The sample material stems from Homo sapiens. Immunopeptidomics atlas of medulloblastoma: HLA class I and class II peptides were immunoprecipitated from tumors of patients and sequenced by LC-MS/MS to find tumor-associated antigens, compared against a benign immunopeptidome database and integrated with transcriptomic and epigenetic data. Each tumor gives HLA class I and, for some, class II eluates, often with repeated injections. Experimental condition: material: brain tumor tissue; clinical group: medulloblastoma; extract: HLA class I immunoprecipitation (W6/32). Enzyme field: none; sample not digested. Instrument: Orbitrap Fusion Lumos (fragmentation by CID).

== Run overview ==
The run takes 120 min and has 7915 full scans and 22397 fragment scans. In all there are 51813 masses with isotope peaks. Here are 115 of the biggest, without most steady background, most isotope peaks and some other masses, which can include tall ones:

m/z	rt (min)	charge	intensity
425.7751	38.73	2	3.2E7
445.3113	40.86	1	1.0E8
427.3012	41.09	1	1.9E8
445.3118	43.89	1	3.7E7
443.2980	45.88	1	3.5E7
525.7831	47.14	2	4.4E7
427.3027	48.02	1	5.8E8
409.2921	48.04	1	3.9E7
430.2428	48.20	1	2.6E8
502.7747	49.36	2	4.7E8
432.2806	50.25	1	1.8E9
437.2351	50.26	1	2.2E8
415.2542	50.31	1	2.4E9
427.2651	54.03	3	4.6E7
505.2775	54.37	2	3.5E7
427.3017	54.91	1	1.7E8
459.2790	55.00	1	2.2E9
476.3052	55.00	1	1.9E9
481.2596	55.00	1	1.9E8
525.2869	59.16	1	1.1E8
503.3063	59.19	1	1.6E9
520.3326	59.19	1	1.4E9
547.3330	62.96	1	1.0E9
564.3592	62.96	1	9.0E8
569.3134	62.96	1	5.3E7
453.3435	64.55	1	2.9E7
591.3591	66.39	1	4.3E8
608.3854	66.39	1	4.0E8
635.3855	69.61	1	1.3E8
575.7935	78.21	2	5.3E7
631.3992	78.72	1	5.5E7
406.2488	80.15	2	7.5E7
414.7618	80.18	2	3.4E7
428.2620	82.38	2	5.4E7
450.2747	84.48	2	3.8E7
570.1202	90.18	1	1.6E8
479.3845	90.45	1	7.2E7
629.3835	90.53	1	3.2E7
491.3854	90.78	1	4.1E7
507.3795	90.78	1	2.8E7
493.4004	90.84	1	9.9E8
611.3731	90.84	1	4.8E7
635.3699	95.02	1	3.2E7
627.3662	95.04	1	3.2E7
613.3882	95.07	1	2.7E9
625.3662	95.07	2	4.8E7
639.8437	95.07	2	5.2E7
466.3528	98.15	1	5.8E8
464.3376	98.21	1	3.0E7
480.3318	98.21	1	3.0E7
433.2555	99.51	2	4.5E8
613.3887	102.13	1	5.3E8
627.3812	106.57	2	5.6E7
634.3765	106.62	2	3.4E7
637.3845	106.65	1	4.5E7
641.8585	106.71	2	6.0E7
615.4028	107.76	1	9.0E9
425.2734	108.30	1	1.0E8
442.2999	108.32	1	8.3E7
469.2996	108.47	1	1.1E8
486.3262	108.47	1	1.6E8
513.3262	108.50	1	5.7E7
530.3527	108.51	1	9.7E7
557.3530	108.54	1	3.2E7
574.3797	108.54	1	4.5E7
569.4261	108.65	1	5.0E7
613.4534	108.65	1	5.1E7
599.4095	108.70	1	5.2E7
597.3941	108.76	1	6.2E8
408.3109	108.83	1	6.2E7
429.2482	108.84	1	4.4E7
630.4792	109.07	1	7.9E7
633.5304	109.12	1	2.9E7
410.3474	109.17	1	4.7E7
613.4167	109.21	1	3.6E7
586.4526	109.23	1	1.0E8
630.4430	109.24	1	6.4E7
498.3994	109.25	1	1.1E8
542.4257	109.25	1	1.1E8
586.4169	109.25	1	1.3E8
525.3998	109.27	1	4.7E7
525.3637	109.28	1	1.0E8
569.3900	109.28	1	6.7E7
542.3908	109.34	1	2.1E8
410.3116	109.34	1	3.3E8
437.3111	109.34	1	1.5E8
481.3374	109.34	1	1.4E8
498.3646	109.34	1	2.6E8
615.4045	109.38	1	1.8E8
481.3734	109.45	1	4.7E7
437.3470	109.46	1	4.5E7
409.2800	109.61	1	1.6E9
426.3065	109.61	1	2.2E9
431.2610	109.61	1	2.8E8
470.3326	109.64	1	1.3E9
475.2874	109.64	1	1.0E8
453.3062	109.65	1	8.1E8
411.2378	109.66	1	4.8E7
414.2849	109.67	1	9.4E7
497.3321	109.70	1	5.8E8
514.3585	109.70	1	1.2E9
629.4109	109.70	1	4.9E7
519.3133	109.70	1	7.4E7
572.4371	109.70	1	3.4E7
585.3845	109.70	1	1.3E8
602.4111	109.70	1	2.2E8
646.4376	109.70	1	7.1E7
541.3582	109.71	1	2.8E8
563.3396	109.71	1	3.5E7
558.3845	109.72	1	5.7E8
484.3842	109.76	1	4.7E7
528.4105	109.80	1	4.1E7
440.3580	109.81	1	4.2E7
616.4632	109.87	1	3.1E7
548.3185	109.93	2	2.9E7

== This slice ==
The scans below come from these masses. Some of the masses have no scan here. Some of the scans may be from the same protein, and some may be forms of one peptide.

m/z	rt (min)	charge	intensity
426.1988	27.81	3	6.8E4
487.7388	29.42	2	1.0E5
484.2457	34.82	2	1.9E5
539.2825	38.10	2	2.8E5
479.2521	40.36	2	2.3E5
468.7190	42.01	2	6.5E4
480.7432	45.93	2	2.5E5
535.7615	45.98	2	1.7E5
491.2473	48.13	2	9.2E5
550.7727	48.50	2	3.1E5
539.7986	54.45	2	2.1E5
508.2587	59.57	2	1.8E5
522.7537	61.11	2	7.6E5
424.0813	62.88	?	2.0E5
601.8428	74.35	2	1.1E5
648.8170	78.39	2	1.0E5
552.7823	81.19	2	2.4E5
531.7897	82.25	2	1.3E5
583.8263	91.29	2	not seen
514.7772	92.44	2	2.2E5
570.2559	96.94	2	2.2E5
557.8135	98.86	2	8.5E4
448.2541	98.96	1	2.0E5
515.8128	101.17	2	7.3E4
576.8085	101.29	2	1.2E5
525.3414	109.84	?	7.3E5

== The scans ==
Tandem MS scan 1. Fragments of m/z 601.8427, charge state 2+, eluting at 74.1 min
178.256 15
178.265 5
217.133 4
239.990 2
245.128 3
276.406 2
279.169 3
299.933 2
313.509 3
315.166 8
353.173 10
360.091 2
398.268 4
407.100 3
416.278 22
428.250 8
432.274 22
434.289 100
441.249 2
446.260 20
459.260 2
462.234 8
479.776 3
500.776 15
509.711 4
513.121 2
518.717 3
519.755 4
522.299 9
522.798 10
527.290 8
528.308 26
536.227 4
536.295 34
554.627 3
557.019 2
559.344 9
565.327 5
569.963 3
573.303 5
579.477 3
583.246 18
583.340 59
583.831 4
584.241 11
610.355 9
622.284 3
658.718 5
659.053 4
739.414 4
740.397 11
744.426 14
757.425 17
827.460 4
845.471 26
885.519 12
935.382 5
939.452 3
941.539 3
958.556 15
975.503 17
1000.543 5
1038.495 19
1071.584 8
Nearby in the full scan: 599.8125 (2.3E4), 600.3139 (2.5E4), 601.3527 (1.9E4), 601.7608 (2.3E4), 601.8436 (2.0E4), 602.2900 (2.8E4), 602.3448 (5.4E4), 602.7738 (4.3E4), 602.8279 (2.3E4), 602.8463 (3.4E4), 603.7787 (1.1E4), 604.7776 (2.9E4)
Candidate sequences:
  FPLTNAIKDAL, 0.99
Protein: Chitinase-3-like protein 1 (CHI3L1, P36222)
Fragment ions:
ion	m/z
a2	217.13
b2	245.13
int KDA	315.17
y4-H2O	428.25
b4-H2O	441.25
y4	446.26
b4	459.26
b9(2+)	500.78
b10-H2O(2+)	527.29
y10(2+)	528.31
b10(2+)	536.30
y5	559.34
b5	573.30
int PLTNAI	610.36
b7-H2O	739.41
b7-NH3	740.40
y7	744.43
b7	757.43
y8-H2O	827.46
y8	845.47
b8	885.52
y9	958.56
b9	1000.54
b10	1071.58

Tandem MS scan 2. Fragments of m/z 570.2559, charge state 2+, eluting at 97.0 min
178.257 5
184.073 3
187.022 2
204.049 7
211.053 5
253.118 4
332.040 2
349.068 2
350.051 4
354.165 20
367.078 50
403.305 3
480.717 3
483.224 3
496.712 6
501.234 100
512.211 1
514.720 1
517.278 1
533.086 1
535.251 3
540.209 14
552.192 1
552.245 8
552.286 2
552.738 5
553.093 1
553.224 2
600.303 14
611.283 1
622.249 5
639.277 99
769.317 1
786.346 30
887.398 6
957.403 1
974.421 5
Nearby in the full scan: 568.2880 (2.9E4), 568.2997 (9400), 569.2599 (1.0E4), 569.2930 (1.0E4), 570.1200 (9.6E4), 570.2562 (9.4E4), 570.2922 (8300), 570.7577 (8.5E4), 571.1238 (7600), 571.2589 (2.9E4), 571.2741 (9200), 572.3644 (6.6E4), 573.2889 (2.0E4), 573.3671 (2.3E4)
Candidate sequences:
  DYNFVFTSF, 0.99
Protein: S-adenosylmethionine decarboxylase proenzyme (AMD1, P17707)
Fragment ions:
ion	m/z
y2	253.12
y3	354.17
y4-H2O	483.22
y4	501.23
a4	512.21
b4	540.21
y5	600.30
a5	611.28
b5-NH3	622.25
b5	639.28
b6-NH3	769.32
b6	786.35
b7	887.40
b8-NH3	957.40
b8	974.42

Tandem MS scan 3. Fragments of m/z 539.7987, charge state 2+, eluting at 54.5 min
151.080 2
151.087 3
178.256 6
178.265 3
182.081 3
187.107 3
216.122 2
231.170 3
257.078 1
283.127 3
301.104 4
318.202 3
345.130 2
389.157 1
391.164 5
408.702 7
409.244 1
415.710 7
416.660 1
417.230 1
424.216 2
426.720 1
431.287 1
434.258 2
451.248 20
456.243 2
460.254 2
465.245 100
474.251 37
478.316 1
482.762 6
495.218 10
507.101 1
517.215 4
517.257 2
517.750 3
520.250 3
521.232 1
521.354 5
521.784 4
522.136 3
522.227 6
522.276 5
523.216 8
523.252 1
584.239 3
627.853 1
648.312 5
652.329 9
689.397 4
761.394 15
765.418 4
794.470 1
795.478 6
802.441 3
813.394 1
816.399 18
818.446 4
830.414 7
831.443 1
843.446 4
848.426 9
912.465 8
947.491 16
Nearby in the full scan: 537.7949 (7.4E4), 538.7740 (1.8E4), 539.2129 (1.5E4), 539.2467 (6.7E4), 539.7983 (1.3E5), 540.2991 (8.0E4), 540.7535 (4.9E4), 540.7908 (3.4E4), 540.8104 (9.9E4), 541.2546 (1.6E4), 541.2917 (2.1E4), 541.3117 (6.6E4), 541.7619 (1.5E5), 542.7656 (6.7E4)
Candidate sequences:
  RYAEQISVL, 0.99
Protein: Coiled-coil domain-containing protein 121 (CCDC121, Q6ZUS5)
Fragment ions:
ion	m/z
int SV	187.11
y2	231.17
y3	318.20
b7-H2O(2+)	415.71
y4	431.29
b8-H2O(2+)	465.25
b8(2+)	474.25
b4	520.25
b5	648.31
b6	761.39
b7-H2O	830.41
b7	848.43
b8	947.49

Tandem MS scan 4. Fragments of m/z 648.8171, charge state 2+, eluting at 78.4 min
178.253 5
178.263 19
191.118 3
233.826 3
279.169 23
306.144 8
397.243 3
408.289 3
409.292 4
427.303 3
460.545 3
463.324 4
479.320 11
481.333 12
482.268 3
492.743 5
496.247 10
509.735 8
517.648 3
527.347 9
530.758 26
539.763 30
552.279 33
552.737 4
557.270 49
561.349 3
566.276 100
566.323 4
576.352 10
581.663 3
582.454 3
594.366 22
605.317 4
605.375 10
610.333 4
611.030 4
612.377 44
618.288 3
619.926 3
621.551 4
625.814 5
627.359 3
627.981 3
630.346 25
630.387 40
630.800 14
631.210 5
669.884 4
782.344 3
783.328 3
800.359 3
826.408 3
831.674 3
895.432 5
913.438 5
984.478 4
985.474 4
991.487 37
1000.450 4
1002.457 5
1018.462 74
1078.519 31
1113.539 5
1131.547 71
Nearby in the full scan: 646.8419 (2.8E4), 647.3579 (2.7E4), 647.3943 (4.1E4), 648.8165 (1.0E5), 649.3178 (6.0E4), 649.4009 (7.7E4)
Candidate sequences:
  AFSPDSHYLLF, 0.90
Protein: Integrin alpha-7 (ITGA7, Q13683)
Fragment ions:
ion	m/z
a2	191.12
y2	279.17
b3	306.14
y8(2+)	496.25
b9(2+)	509.74
y9-H2O(2+)	530.76
y9(2+)	539.76
b10-H2O(2+)	557.27
b10(2+)	566.28
y8	991.49
b9-H2O	1000.45
b9	1018.46
y9	1078.52
b10-H2O	1113.54
b10	1131.55

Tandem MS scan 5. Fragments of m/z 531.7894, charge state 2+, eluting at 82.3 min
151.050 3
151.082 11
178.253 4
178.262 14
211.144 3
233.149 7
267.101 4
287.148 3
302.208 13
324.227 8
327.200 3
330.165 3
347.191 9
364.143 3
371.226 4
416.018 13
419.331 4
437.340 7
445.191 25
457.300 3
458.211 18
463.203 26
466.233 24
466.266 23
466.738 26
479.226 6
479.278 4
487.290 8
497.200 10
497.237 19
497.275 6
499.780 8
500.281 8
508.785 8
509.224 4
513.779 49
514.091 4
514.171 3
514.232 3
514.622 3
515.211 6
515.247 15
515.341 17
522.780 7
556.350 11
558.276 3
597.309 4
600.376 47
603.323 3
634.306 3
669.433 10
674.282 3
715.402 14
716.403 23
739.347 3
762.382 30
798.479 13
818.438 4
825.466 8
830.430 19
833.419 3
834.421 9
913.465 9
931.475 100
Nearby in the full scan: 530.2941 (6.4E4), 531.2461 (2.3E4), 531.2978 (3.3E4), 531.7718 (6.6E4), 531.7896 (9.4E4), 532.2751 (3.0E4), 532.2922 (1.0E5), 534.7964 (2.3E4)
Candidate sequences:
  IPLYIDDTL, 0.98
Protein: Gametogenetin-binding protein 2 (GGNBP2, Q9H3C7)
Fragment ions:
ion	m/z
b2	211.14
y2	233.15
b3	324.23
y3-H2O	330.17
y4-H2O	445.19
y4	463.20
b4	487.29
p-H2O(2+)	522.78
y5-H2O	558.28
b5	600.38
b6	715.40
y6	739.35
b7	830.43
y7-H2O	834.42
b8-H2O	913.47
b8	931.48

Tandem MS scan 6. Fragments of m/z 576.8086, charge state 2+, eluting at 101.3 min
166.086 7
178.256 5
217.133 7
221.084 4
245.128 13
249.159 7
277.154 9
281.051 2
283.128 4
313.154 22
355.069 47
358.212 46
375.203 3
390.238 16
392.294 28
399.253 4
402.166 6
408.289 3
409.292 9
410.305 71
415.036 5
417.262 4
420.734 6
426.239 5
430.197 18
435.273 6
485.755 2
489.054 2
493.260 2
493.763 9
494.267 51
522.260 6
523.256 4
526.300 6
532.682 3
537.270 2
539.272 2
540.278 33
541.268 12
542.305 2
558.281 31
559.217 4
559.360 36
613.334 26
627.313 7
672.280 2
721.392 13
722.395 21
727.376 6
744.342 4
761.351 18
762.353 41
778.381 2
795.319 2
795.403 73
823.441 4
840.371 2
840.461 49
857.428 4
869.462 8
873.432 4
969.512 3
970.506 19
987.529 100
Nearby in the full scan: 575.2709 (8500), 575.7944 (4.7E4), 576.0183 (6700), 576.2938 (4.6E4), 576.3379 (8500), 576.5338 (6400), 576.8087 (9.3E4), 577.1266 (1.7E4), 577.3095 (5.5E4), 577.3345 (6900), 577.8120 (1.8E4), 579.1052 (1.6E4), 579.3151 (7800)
Candidate sequences:
  PFIPASNLFF, 0.50
  PFLPASNLFF, 0.50
Protein: Protein O-mannosyl-transferase TMTC3 (TMTC3, Q6ZXV5) (or a close relative)
Fragment ions (best match):
ion	m/z
y1	166.09
a2	217.13
b2	245.13
y2	313.15
b3	358.21
int NLF	375.20
y3	426.24
y4-NH3	523.26
b5	526.30
y4	540.28
b6	613.33
y5	627.31
b7	727.38
y7-NH3	778.38
y7	795.40
b8-NH3	823.44
b8	840.46
b9-H2O	969.51
b9-NH3	970.51
b9	987.53
Looks chimeric with: LYLPSFFTY/2 at m/z 575.79, with b2 277.15, y2 283.13, b3 390.24, y3 430.20, b6 721.39, y6 761.35

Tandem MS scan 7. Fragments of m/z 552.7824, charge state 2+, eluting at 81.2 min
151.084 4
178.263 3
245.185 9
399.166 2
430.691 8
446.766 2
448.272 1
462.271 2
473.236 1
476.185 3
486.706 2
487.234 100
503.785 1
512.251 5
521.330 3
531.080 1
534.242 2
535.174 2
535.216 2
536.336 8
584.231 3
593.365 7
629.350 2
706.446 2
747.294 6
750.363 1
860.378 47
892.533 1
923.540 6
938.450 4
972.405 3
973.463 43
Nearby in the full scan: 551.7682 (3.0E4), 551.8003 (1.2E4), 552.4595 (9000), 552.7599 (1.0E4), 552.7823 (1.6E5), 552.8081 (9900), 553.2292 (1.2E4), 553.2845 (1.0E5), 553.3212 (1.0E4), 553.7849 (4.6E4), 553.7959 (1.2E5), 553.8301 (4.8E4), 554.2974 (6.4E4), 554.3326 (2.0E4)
Candidate sequences:
  DPDQQYLIL, 0.99
Protein: Vacuolar protein sorting-associated protein 35 (VPS35, Q96QK1)
Fragment ions:
ion	m/z
y2	245.19
y4	521.33
int DQQY	535.22
b5	584.23
b6	747.29
b7	860.38
b8	973.46

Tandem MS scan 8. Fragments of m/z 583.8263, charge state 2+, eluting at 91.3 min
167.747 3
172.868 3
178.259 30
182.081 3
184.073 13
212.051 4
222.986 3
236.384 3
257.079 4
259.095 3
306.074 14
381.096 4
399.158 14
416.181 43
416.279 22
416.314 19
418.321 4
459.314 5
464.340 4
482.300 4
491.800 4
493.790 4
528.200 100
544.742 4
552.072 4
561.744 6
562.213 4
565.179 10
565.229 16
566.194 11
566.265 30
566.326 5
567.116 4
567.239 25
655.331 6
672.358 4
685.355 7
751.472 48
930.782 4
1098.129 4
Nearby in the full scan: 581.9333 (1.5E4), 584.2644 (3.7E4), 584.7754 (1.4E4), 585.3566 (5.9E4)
Candidate sequences:
  VPVSVVGIFSY, 0.90
Protein: Selenocysteine insertion sequence-binding protein 2 (SECISBP2, Q96T21)
Fragment ions:
ion	m/z
y1	182.08
y3	416.18
b5	482.30
y6	685.36
b8	751.47

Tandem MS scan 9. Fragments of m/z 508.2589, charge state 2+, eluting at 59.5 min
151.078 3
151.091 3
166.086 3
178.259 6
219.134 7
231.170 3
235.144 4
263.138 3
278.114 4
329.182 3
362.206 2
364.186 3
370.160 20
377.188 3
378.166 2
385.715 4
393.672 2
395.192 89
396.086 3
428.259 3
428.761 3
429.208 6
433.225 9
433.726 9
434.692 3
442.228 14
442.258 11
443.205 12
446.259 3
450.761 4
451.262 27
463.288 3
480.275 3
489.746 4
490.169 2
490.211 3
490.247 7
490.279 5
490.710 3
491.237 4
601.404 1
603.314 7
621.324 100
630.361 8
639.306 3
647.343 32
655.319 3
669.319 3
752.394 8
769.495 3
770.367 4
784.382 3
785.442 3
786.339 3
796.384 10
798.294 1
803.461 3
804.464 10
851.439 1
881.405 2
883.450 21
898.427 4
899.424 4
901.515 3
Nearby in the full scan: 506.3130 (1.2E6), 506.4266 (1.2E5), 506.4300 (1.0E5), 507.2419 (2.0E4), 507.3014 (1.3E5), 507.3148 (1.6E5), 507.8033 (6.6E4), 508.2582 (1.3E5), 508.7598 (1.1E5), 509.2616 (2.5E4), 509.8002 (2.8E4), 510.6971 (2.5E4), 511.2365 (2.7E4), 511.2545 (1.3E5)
Candidate sequences:
  VYTSGIYNV, 0.99
Protein: Tensin-3 (TNS3, Q68CZ2)
Fragment ions:
ion	m/z
a2	235.14
b2	263.14
int YN	278.11
b3	364.19
y3-NH3	378.17
y3	395.19
b6-H2O	603.31
b6	621.32
b7	784.38
b8-NH3	881.41
b8	898.43

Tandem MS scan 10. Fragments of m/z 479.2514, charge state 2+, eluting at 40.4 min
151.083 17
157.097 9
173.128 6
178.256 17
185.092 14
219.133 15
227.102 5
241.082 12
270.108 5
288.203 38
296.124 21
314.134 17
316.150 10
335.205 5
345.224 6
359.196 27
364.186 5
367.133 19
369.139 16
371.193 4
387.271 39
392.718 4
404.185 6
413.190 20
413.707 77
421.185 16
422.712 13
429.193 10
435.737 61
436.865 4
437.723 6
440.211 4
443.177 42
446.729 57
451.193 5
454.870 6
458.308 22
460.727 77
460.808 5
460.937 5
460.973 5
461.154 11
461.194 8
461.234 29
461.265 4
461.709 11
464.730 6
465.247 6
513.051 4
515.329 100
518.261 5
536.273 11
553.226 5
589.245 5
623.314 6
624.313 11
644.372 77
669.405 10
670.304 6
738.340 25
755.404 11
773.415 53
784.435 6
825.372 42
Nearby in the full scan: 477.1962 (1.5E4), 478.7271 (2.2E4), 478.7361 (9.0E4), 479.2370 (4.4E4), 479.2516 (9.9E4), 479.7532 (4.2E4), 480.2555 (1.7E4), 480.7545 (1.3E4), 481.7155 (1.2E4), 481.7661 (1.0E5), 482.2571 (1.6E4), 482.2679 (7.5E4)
Candidate sequences:
  SPEEGAVRL, 0.98
Protein: Proline-rich protein 12 (PRR12, Q9ULL5)
Fragment ions:
ion	m/z
a2	157.10
b2	185.09
int PE	227.10
y2	288.20
b3-H2O	296.12
b3	314.13
y3	387.27
b8(2+)	413.71
y8(2+)	435.74
b4	443.18
y4	458.31
y5	515.33
b6-H2O	553.23
y6	644.37
b7	670.30
y7-H2O	755.40
y7	773.42

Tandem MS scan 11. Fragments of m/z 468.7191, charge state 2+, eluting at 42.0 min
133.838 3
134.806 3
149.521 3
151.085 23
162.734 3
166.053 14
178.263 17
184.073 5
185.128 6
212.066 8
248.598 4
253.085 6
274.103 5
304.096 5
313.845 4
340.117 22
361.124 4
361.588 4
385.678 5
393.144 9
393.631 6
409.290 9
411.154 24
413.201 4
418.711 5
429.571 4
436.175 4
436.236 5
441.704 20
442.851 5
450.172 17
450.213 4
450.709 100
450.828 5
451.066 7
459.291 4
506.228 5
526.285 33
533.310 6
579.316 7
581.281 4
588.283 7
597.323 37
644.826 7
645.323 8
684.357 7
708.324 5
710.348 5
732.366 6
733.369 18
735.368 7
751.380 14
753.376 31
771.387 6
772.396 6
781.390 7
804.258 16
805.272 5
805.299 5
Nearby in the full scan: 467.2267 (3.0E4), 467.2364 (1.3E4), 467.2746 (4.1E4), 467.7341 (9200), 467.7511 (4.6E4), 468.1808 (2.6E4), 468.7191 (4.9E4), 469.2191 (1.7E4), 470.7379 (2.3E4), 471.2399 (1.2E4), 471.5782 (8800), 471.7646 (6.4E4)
Candidate sequences:
  TPVDLASSM(ox), 0.99
Protein: AF4/FMR2 family member 4 (AFF4, Q9UHB7)
Fragment ions:
ion	m/z
y1	166.05
y2	253.09
y3	340.12
y4-H2O	393.14
y4	411.15
b4	413.20
y5-H2O	506.23
b5	526.29
b6-H2O	579.32
b6	597.32
b7	684.36
b8-H2O	753.38
b8	771.39

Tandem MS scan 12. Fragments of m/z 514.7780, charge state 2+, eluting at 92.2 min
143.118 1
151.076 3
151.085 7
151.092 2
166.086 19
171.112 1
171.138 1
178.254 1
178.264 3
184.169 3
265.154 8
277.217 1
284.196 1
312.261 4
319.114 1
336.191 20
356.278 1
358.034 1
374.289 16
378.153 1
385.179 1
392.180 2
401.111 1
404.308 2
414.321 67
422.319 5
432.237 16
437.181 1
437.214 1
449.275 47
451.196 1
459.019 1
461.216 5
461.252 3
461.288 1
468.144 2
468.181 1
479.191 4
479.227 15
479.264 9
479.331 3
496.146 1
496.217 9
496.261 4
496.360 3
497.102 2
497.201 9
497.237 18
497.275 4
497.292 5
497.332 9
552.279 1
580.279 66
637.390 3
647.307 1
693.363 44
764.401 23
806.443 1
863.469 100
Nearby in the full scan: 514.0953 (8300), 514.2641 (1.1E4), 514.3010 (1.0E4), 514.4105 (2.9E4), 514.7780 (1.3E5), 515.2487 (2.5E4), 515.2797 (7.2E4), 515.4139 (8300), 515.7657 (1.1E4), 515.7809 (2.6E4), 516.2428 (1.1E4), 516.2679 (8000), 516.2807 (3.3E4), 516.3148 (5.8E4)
Candidate sequences:
  VYM(ox)GLLAVF, 0.99
Protein: UDP-N-acetylglucosamine--dolichyl-phosphate N-acetylglucosaminephosphotransferase (DPAGT1, Q9H3H5)
Fragment ions:
ion	m/z
int GL-CO	143.12
y1	166.09
int GL	171.11
y2	265.15
int GLL	284.20
y3	336.19
y4	449.28
b5	580.28
b6	693.36
b7	764.40
b8	863.47

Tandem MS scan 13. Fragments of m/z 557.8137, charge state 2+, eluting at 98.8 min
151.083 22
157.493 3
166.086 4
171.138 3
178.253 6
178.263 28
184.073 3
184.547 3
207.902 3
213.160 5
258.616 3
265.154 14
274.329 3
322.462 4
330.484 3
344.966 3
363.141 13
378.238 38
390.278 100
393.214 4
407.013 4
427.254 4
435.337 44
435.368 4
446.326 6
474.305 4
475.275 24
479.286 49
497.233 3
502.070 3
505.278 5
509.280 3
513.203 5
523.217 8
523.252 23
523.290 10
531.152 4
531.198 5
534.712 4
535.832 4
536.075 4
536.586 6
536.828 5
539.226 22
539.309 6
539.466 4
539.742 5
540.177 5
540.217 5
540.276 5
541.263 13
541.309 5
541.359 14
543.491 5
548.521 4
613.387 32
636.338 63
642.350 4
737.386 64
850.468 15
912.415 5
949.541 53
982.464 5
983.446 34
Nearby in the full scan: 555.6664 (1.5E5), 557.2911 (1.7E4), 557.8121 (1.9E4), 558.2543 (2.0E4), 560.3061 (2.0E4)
Candidate sequences:
  VYPLYTIVF, 0.99
Protein: JNK1/MAPK8-associated membrane protein (JKAMP, Q9P055)
Fragment ions:
ion	m/z
y1	166.09
y2	265.15
y3	378.24
y4	479.29
b5	636.34
y5	642.35
b6	737.39
b7	850.47
b8	949.54

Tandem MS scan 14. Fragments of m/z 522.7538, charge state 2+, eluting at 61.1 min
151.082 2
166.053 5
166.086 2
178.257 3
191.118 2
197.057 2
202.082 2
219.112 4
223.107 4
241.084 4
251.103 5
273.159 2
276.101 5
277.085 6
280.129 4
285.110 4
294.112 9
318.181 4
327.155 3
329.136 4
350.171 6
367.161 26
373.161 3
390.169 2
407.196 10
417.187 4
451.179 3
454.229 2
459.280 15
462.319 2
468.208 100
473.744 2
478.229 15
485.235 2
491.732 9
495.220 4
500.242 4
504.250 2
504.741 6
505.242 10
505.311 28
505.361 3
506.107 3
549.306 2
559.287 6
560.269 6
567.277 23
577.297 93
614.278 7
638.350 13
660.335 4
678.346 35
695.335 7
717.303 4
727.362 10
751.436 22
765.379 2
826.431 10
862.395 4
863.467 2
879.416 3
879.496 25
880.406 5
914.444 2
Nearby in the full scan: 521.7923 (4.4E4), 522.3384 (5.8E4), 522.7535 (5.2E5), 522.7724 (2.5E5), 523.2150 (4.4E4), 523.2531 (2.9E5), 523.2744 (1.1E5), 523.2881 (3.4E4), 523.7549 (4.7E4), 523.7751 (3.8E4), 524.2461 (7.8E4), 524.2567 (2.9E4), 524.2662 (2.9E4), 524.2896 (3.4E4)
Candidate sequences:
  SYVQVTSNF, 0.99
Protein: AF4/FMR2 family member 4 (AFF4, Q9UHB7)
Fragment ions:
ion	m/z
y1	166.09
int SN	202.08
a2	223.11
b2	251.10
y2	280.13
b3	350.17
y3	367.16
y4-NH3	451.18
y4	468.21
b4	478.23
a5	549.31
b5-H2O	559.29
b5-NH3	560.27
y5	567.28
b5	577.30
b6-H2O	660.34
b6	678.35
y6	695.34
b7	765.38
b8-NH3	862.40
b8	879.42
Looks chimeric with: LPAGDALLQM(ox)/2 at m/z 522.77, with y1 166.05, y2 294.11, y3 407.20, b5 454.23, b7 638.35, b8 751.44, b9 879.50

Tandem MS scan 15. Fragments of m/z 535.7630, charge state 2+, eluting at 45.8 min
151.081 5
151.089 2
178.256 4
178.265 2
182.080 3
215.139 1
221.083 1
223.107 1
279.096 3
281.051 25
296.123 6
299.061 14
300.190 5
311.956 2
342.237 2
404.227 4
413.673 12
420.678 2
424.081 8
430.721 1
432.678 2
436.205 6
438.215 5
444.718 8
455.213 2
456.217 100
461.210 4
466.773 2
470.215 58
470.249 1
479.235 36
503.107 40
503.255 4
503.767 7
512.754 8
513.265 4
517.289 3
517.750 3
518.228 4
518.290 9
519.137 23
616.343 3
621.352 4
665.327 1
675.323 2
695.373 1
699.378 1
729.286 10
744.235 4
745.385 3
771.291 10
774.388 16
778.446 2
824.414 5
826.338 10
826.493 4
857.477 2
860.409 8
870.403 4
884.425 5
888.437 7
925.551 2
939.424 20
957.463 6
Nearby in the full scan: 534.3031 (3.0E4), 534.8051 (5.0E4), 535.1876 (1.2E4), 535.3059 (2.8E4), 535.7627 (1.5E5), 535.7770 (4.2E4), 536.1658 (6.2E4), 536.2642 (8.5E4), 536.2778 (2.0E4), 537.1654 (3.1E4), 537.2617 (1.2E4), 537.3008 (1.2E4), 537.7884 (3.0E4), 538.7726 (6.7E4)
Candidate sequences:
  M(ox)VETHDPIL, 0.99
Protein: TP53-binding protein 1 (TP53BP1, Q12888)
Fragment ions:
ion	m/z
y3	342.24
b7(2+)	413.67
b8-H2O(2+)	461.21
b8(2+)	470.22
p-CH4SO(2+)	503.77
y6	695.37
b6	729.29
y7	824.41
b7	826.34
b8	939.42

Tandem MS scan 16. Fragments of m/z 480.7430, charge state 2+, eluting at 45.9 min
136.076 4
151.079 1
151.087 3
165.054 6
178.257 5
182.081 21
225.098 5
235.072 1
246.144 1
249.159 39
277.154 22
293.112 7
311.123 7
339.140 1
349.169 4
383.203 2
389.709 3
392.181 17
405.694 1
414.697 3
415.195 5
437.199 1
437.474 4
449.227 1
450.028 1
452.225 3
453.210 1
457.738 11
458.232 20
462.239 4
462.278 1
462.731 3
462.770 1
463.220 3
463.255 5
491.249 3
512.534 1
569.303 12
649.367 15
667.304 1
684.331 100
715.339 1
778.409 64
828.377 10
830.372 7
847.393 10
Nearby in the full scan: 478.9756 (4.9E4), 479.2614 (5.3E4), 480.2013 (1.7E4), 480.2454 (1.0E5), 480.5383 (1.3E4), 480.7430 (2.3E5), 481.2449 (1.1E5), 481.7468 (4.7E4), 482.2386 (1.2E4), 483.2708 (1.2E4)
Candidate sequences:
  IYDVSHNI, 0.99
Protein: RNA-splicing ligase RtcB homolog (RTCB, Q9Y3I0)
Fragment ions:
ion	m/z
immonium Y	136.08
int SH	225.10
y2	246.14
a2	249.16
b2	277.15
int SHN	339.14
b6-H2O(2+)	349.17
y3	383.20
b3	392.18
b7(2+)	415.20
y4-H2O	452.23
y4-NH3	453.21
a4	463.26
b4	491.25
y5	569.30
y6-NH3	667.30
y6	684.33
b6	715.34
y7-NH3	830.37
y7	847.39

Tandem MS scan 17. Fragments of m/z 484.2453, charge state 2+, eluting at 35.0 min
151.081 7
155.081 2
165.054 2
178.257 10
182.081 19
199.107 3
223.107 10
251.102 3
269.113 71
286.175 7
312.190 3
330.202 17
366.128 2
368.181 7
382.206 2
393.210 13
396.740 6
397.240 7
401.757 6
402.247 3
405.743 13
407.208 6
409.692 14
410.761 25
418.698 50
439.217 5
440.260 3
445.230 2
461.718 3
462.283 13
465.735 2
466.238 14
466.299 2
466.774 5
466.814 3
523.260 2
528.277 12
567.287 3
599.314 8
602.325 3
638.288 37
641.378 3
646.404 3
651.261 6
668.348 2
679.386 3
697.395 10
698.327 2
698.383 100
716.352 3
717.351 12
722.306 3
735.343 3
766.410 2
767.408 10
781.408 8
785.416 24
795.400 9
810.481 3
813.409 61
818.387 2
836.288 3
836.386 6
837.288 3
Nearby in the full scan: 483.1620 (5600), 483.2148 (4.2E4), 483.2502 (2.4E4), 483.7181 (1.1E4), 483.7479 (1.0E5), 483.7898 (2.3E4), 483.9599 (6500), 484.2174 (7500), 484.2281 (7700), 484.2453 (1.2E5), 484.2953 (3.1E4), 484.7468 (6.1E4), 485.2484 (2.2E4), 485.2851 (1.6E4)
Candidate sequences:
  GPPDRDPTL, 0.99
Protein: Splicing factor, arginine/serine-rich 19 (SCAF1, Q9H7N4)
Fragment ions:
ion	m/z
b2	155.08
y3-H2O	312.19
y3	330.20
b7(2+)	368.18
y7(2+)	407.21
b8-H2O(2+)	409.69
b8(2+)	418.70
y4	445.23
int PPDR	466.24
b5	523.26
b6	638.29
y6	716.35
b7	735.34
y7-H2O	795.40
y7	813.41
b8-H2O	818.39
b8	836.39

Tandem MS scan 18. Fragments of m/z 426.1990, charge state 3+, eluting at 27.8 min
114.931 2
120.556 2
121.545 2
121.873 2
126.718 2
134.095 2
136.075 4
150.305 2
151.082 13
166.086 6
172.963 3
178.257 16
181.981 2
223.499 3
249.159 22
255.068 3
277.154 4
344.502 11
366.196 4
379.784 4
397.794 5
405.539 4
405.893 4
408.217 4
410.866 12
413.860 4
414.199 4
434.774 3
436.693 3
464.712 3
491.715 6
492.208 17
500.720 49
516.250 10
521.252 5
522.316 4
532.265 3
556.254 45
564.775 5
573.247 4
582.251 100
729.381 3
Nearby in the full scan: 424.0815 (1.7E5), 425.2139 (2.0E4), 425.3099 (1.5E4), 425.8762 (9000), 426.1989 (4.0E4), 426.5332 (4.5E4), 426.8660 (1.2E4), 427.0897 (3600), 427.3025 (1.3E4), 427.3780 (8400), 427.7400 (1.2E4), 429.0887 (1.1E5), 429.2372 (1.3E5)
Candidate sequences:
  IYHFMNGTFF, 0.90
Protein: Helicase POLQ-like (HELQ, Q8TDG4)
Fragment ions:
ion	m/z
immonium Y	136.08
y1	166.09
a2	249.16
b2	277.15
y3	414.20
y8-H2O(2+)	491.72
y8-NH3(2+)	492.21
y8(2+)	500.72
b9(2+)	556.25
y9-H2O(2+)	573.25
y9(2+)	582.25

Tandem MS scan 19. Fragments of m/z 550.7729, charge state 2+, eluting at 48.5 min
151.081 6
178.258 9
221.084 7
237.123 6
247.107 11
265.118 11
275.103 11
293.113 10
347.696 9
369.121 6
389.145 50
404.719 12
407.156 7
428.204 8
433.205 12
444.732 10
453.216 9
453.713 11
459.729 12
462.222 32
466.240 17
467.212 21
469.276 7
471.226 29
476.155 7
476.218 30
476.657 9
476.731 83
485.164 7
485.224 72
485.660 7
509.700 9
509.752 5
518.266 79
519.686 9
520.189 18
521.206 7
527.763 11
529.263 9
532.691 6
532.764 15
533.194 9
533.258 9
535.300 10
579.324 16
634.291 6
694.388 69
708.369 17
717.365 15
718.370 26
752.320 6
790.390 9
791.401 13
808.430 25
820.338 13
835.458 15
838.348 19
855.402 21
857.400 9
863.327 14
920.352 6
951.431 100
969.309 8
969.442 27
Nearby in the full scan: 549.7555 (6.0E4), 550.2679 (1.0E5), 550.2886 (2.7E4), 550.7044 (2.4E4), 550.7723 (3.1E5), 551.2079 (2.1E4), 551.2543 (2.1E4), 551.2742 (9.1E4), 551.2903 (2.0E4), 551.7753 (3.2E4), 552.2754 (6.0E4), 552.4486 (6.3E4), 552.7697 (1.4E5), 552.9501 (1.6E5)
Candidate sequences:
  EYNPQHSLL, 0.99
Protein: Mothers against decapentaplegic homolog 1 (SMAD1, Q15797)
Fragment ions:
ion	m/z
a2	265.12
b2-H2O	275.10
b2	293.11
y6(2+)	347.70
b3-H2O	389.15
y7(2+)	404.72
b3	407.16
y4	469.28
b8-H2O(2+)	476.22
b8(2+)	485.22
y5-H2O	579.32
y6	694.39
y7-NH3	791.40
y7	808.43
b7-H2O	838.35
b8-H2O	951.43
b8	969.44
Looks chimeric with: FPM(ox)EIRQY/2 at m/z 550.27, with y3 466.24, b4 521.21, b5 634.29, y5 708.37, b6 790.39, y6 855.40

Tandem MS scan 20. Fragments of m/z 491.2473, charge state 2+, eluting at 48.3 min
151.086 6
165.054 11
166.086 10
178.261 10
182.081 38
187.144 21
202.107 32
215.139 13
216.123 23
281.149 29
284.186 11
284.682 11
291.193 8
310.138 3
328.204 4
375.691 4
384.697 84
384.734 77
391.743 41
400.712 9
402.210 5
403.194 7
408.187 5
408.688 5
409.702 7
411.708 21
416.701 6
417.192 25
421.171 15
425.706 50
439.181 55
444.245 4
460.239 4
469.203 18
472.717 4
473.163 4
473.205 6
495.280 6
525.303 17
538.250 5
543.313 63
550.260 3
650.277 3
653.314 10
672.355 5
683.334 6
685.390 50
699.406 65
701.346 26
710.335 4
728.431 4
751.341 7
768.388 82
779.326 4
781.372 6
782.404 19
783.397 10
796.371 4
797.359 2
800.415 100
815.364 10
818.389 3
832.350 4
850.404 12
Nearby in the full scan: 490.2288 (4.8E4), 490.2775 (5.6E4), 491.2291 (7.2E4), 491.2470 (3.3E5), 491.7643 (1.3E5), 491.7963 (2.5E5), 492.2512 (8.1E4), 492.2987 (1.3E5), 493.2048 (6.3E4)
Candidate sequences:
  TVATAVEQY, 0.99
Protein: Transmembrane protein 59 (TMEM59, Q9BXS4)
Fragment ions:
ion	m/z
y1	182.08
y2	310.14
y3-H2O	421.17
y3	439.18
b5	444.25
b6-H2O	525.30
y4	538.25
b6	543.31
b7	672.36
y6	710.34
y7	781.37
b8-H2O	782.40
b8	800.42

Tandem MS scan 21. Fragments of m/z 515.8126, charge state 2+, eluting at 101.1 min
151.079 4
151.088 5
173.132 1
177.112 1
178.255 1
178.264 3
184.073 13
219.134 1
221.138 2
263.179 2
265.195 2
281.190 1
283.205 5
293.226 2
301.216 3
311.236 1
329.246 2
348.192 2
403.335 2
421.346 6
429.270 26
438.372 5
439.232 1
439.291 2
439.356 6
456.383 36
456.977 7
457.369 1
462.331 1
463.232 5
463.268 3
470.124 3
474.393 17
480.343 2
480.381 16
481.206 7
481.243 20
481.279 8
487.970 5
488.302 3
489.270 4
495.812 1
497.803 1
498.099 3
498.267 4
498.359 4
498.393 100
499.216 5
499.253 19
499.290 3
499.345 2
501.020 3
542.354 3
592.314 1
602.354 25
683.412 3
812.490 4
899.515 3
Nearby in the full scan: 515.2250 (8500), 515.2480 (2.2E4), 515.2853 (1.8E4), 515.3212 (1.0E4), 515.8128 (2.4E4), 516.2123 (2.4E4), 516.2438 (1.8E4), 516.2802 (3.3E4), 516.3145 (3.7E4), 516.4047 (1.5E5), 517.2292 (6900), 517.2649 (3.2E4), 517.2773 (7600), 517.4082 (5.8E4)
Candidate sequences:
  VFIELPLSI, 0.98
Protein: Integrin alpha-7 (ITGA7, Q13683)
Fragment ions:
ion	m/z
y2	219.13
y4	429.27
b4	489.27
y5	542.35
b5	602.35
b7	812.49
b8	899.52

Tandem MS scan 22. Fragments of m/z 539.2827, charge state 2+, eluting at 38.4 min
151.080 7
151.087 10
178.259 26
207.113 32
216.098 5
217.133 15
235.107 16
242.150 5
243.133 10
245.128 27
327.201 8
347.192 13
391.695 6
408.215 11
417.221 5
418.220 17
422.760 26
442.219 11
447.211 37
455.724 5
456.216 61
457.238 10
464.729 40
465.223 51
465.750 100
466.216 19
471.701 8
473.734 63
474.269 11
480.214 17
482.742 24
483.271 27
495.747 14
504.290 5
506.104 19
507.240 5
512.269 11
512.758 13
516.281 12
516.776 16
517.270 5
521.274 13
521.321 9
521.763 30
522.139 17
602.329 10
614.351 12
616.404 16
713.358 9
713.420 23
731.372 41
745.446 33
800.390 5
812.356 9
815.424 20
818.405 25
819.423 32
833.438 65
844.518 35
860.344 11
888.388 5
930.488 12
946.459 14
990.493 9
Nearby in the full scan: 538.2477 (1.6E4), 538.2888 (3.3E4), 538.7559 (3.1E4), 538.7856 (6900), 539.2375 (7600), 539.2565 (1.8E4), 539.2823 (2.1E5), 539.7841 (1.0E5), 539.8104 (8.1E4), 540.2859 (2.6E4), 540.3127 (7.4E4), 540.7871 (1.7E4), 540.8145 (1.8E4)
Candidate sequences:
  FPTKQESQL, 0.99
Protein: Serine/threonine-protein kinase D2 (PRKD2, Q9BZL6) (or a close relative)
Fragment ions:
ion	m/z
int SQ	216.10
a2	217.13
y2-H2O	242.15
y2-NH3	243.13
b2	245.13
int PTK	327.20
y3	347.19
y7-H2O(2+)	408.22
y7(2+)	417.22
b8-H2O(2+)	464.73
b8-NH3(2+)	465.22
y8(2+)	465.75
b8(2+)	473.73
b4	474.27
b5	602.33
b6-H2O	713.36
b6	731.37
b7-H2O	800.39
y7-H2O	815.42
b7	818.41
y7	833.44
y8	930.49
b8	946.46

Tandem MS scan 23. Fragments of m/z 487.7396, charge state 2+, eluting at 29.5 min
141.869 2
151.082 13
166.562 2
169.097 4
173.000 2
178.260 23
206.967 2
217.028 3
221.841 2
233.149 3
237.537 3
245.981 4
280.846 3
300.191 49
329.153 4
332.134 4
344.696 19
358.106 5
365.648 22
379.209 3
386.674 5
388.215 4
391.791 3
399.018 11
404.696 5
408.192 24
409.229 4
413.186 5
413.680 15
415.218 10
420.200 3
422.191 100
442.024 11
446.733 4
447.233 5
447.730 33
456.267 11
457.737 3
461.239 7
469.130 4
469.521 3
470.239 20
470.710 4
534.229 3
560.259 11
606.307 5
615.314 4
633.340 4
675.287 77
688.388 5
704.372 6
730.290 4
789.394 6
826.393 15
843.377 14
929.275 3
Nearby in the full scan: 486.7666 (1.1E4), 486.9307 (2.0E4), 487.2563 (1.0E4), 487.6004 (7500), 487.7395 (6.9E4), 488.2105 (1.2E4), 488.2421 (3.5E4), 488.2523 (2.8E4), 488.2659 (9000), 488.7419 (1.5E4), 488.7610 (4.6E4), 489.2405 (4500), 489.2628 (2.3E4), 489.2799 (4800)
Candidate sequences:
  NAM(ox)RADPAL, 0.90
Protein: Chromodomain-helicase-DNA-binding protein 6 (CHD6, Q8TD26)
Fragment ions:
ion	m/z
int PA	169.10
y3	300.19
b7(2+)	386.67
b8-H2O(2+)	413.19
b8-NH3(2+)	413.68
y4	415.22
b8(2+)	422.19
b5	560.26
b6	675.29
y7	789.39
b8	843.38

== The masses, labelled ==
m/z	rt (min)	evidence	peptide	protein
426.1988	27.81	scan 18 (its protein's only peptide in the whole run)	IYHFMNGTFF	HELQ (rests on one peptide)
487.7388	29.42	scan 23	NAM(ox)RADPAL	CHD6
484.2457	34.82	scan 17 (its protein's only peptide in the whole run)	GPPDRDPTL	SCAF1 (rests on one peptide)
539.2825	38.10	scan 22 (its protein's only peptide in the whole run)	FPTKQESQL	PRKD2 (or a close relative) (rests on one peptide)
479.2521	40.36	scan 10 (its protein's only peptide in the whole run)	SPEEGAVRL	PRR12 (rests on one peptide)
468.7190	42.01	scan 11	TPVDLASSM(ox)	AFF4
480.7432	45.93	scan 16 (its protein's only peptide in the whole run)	IYDVSHNI	RTCB (rests on one peptide)
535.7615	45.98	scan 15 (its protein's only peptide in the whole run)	M(ox)VETHDPIL	TP53BP1 (rests on one peptide)
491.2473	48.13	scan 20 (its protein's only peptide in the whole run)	TVATAVEQY	TMEM59 (rests on one peptide)
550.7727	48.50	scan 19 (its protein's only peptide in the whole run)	EYNPQHSLL	SMAD1 (rests on one peptide)
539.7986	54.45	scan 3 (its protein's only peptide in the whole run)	RYAEQISVL	CCDC121 (rests on one peptide)
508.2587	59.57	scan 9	VYTSGIYNV	TNS3
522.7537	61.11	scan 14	SYVQVTSNF	AFF4
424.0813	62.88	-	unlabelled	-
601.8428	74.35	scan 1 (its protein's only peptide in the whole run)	FPLTNAIKDAL	CHI3L1 (rests on one peptide)
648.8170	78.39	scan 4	AFSPDSHYLLF	ITGA7
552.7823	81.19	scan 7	DPDQQYLIL	VPS35
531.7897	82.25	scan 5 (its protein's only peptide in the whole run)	IPLYIDDTL	GGNBP2 (rests on one peptide)
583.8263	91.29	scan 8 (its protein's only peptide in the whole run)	VPVSVVGIFSY	SECISBP2 (rests on one peptide)
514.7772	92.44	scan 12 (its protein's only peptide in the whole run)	VYM(ox)GLLAVF	DPAGT1 (rests on one peptide)
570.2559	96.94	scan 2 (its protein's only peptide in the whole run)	DYNFVFTSF	AMD1 (rests on one peptide)
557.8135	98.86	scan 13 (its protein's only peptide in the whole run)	VYPLYTIVF	JKAMP (rests on one peptide)
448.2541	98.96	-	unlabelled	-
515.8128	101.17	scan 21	VFIELPLSI	ITGA7
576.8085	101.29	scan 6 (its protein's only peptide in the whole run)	PFIPASNLFF (I or L uncertain)	TMTC3 (or a close relative) (rests on one peptide)
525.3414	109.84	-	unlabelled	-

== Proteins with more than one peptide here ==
- Scans 4 and 21: 2 peptides of Integrin alpha-7 (ITGA7, Q13683). These scans cover residues 204-214 and 845-853 of its 1181 residues.
- Scans 11 and 14: 2 peptides of AF4/FMR2 family member 4 (AFF4, Q9UHB7). These scans cover residues 588-596 and 1095-1103 of its 1163 residues.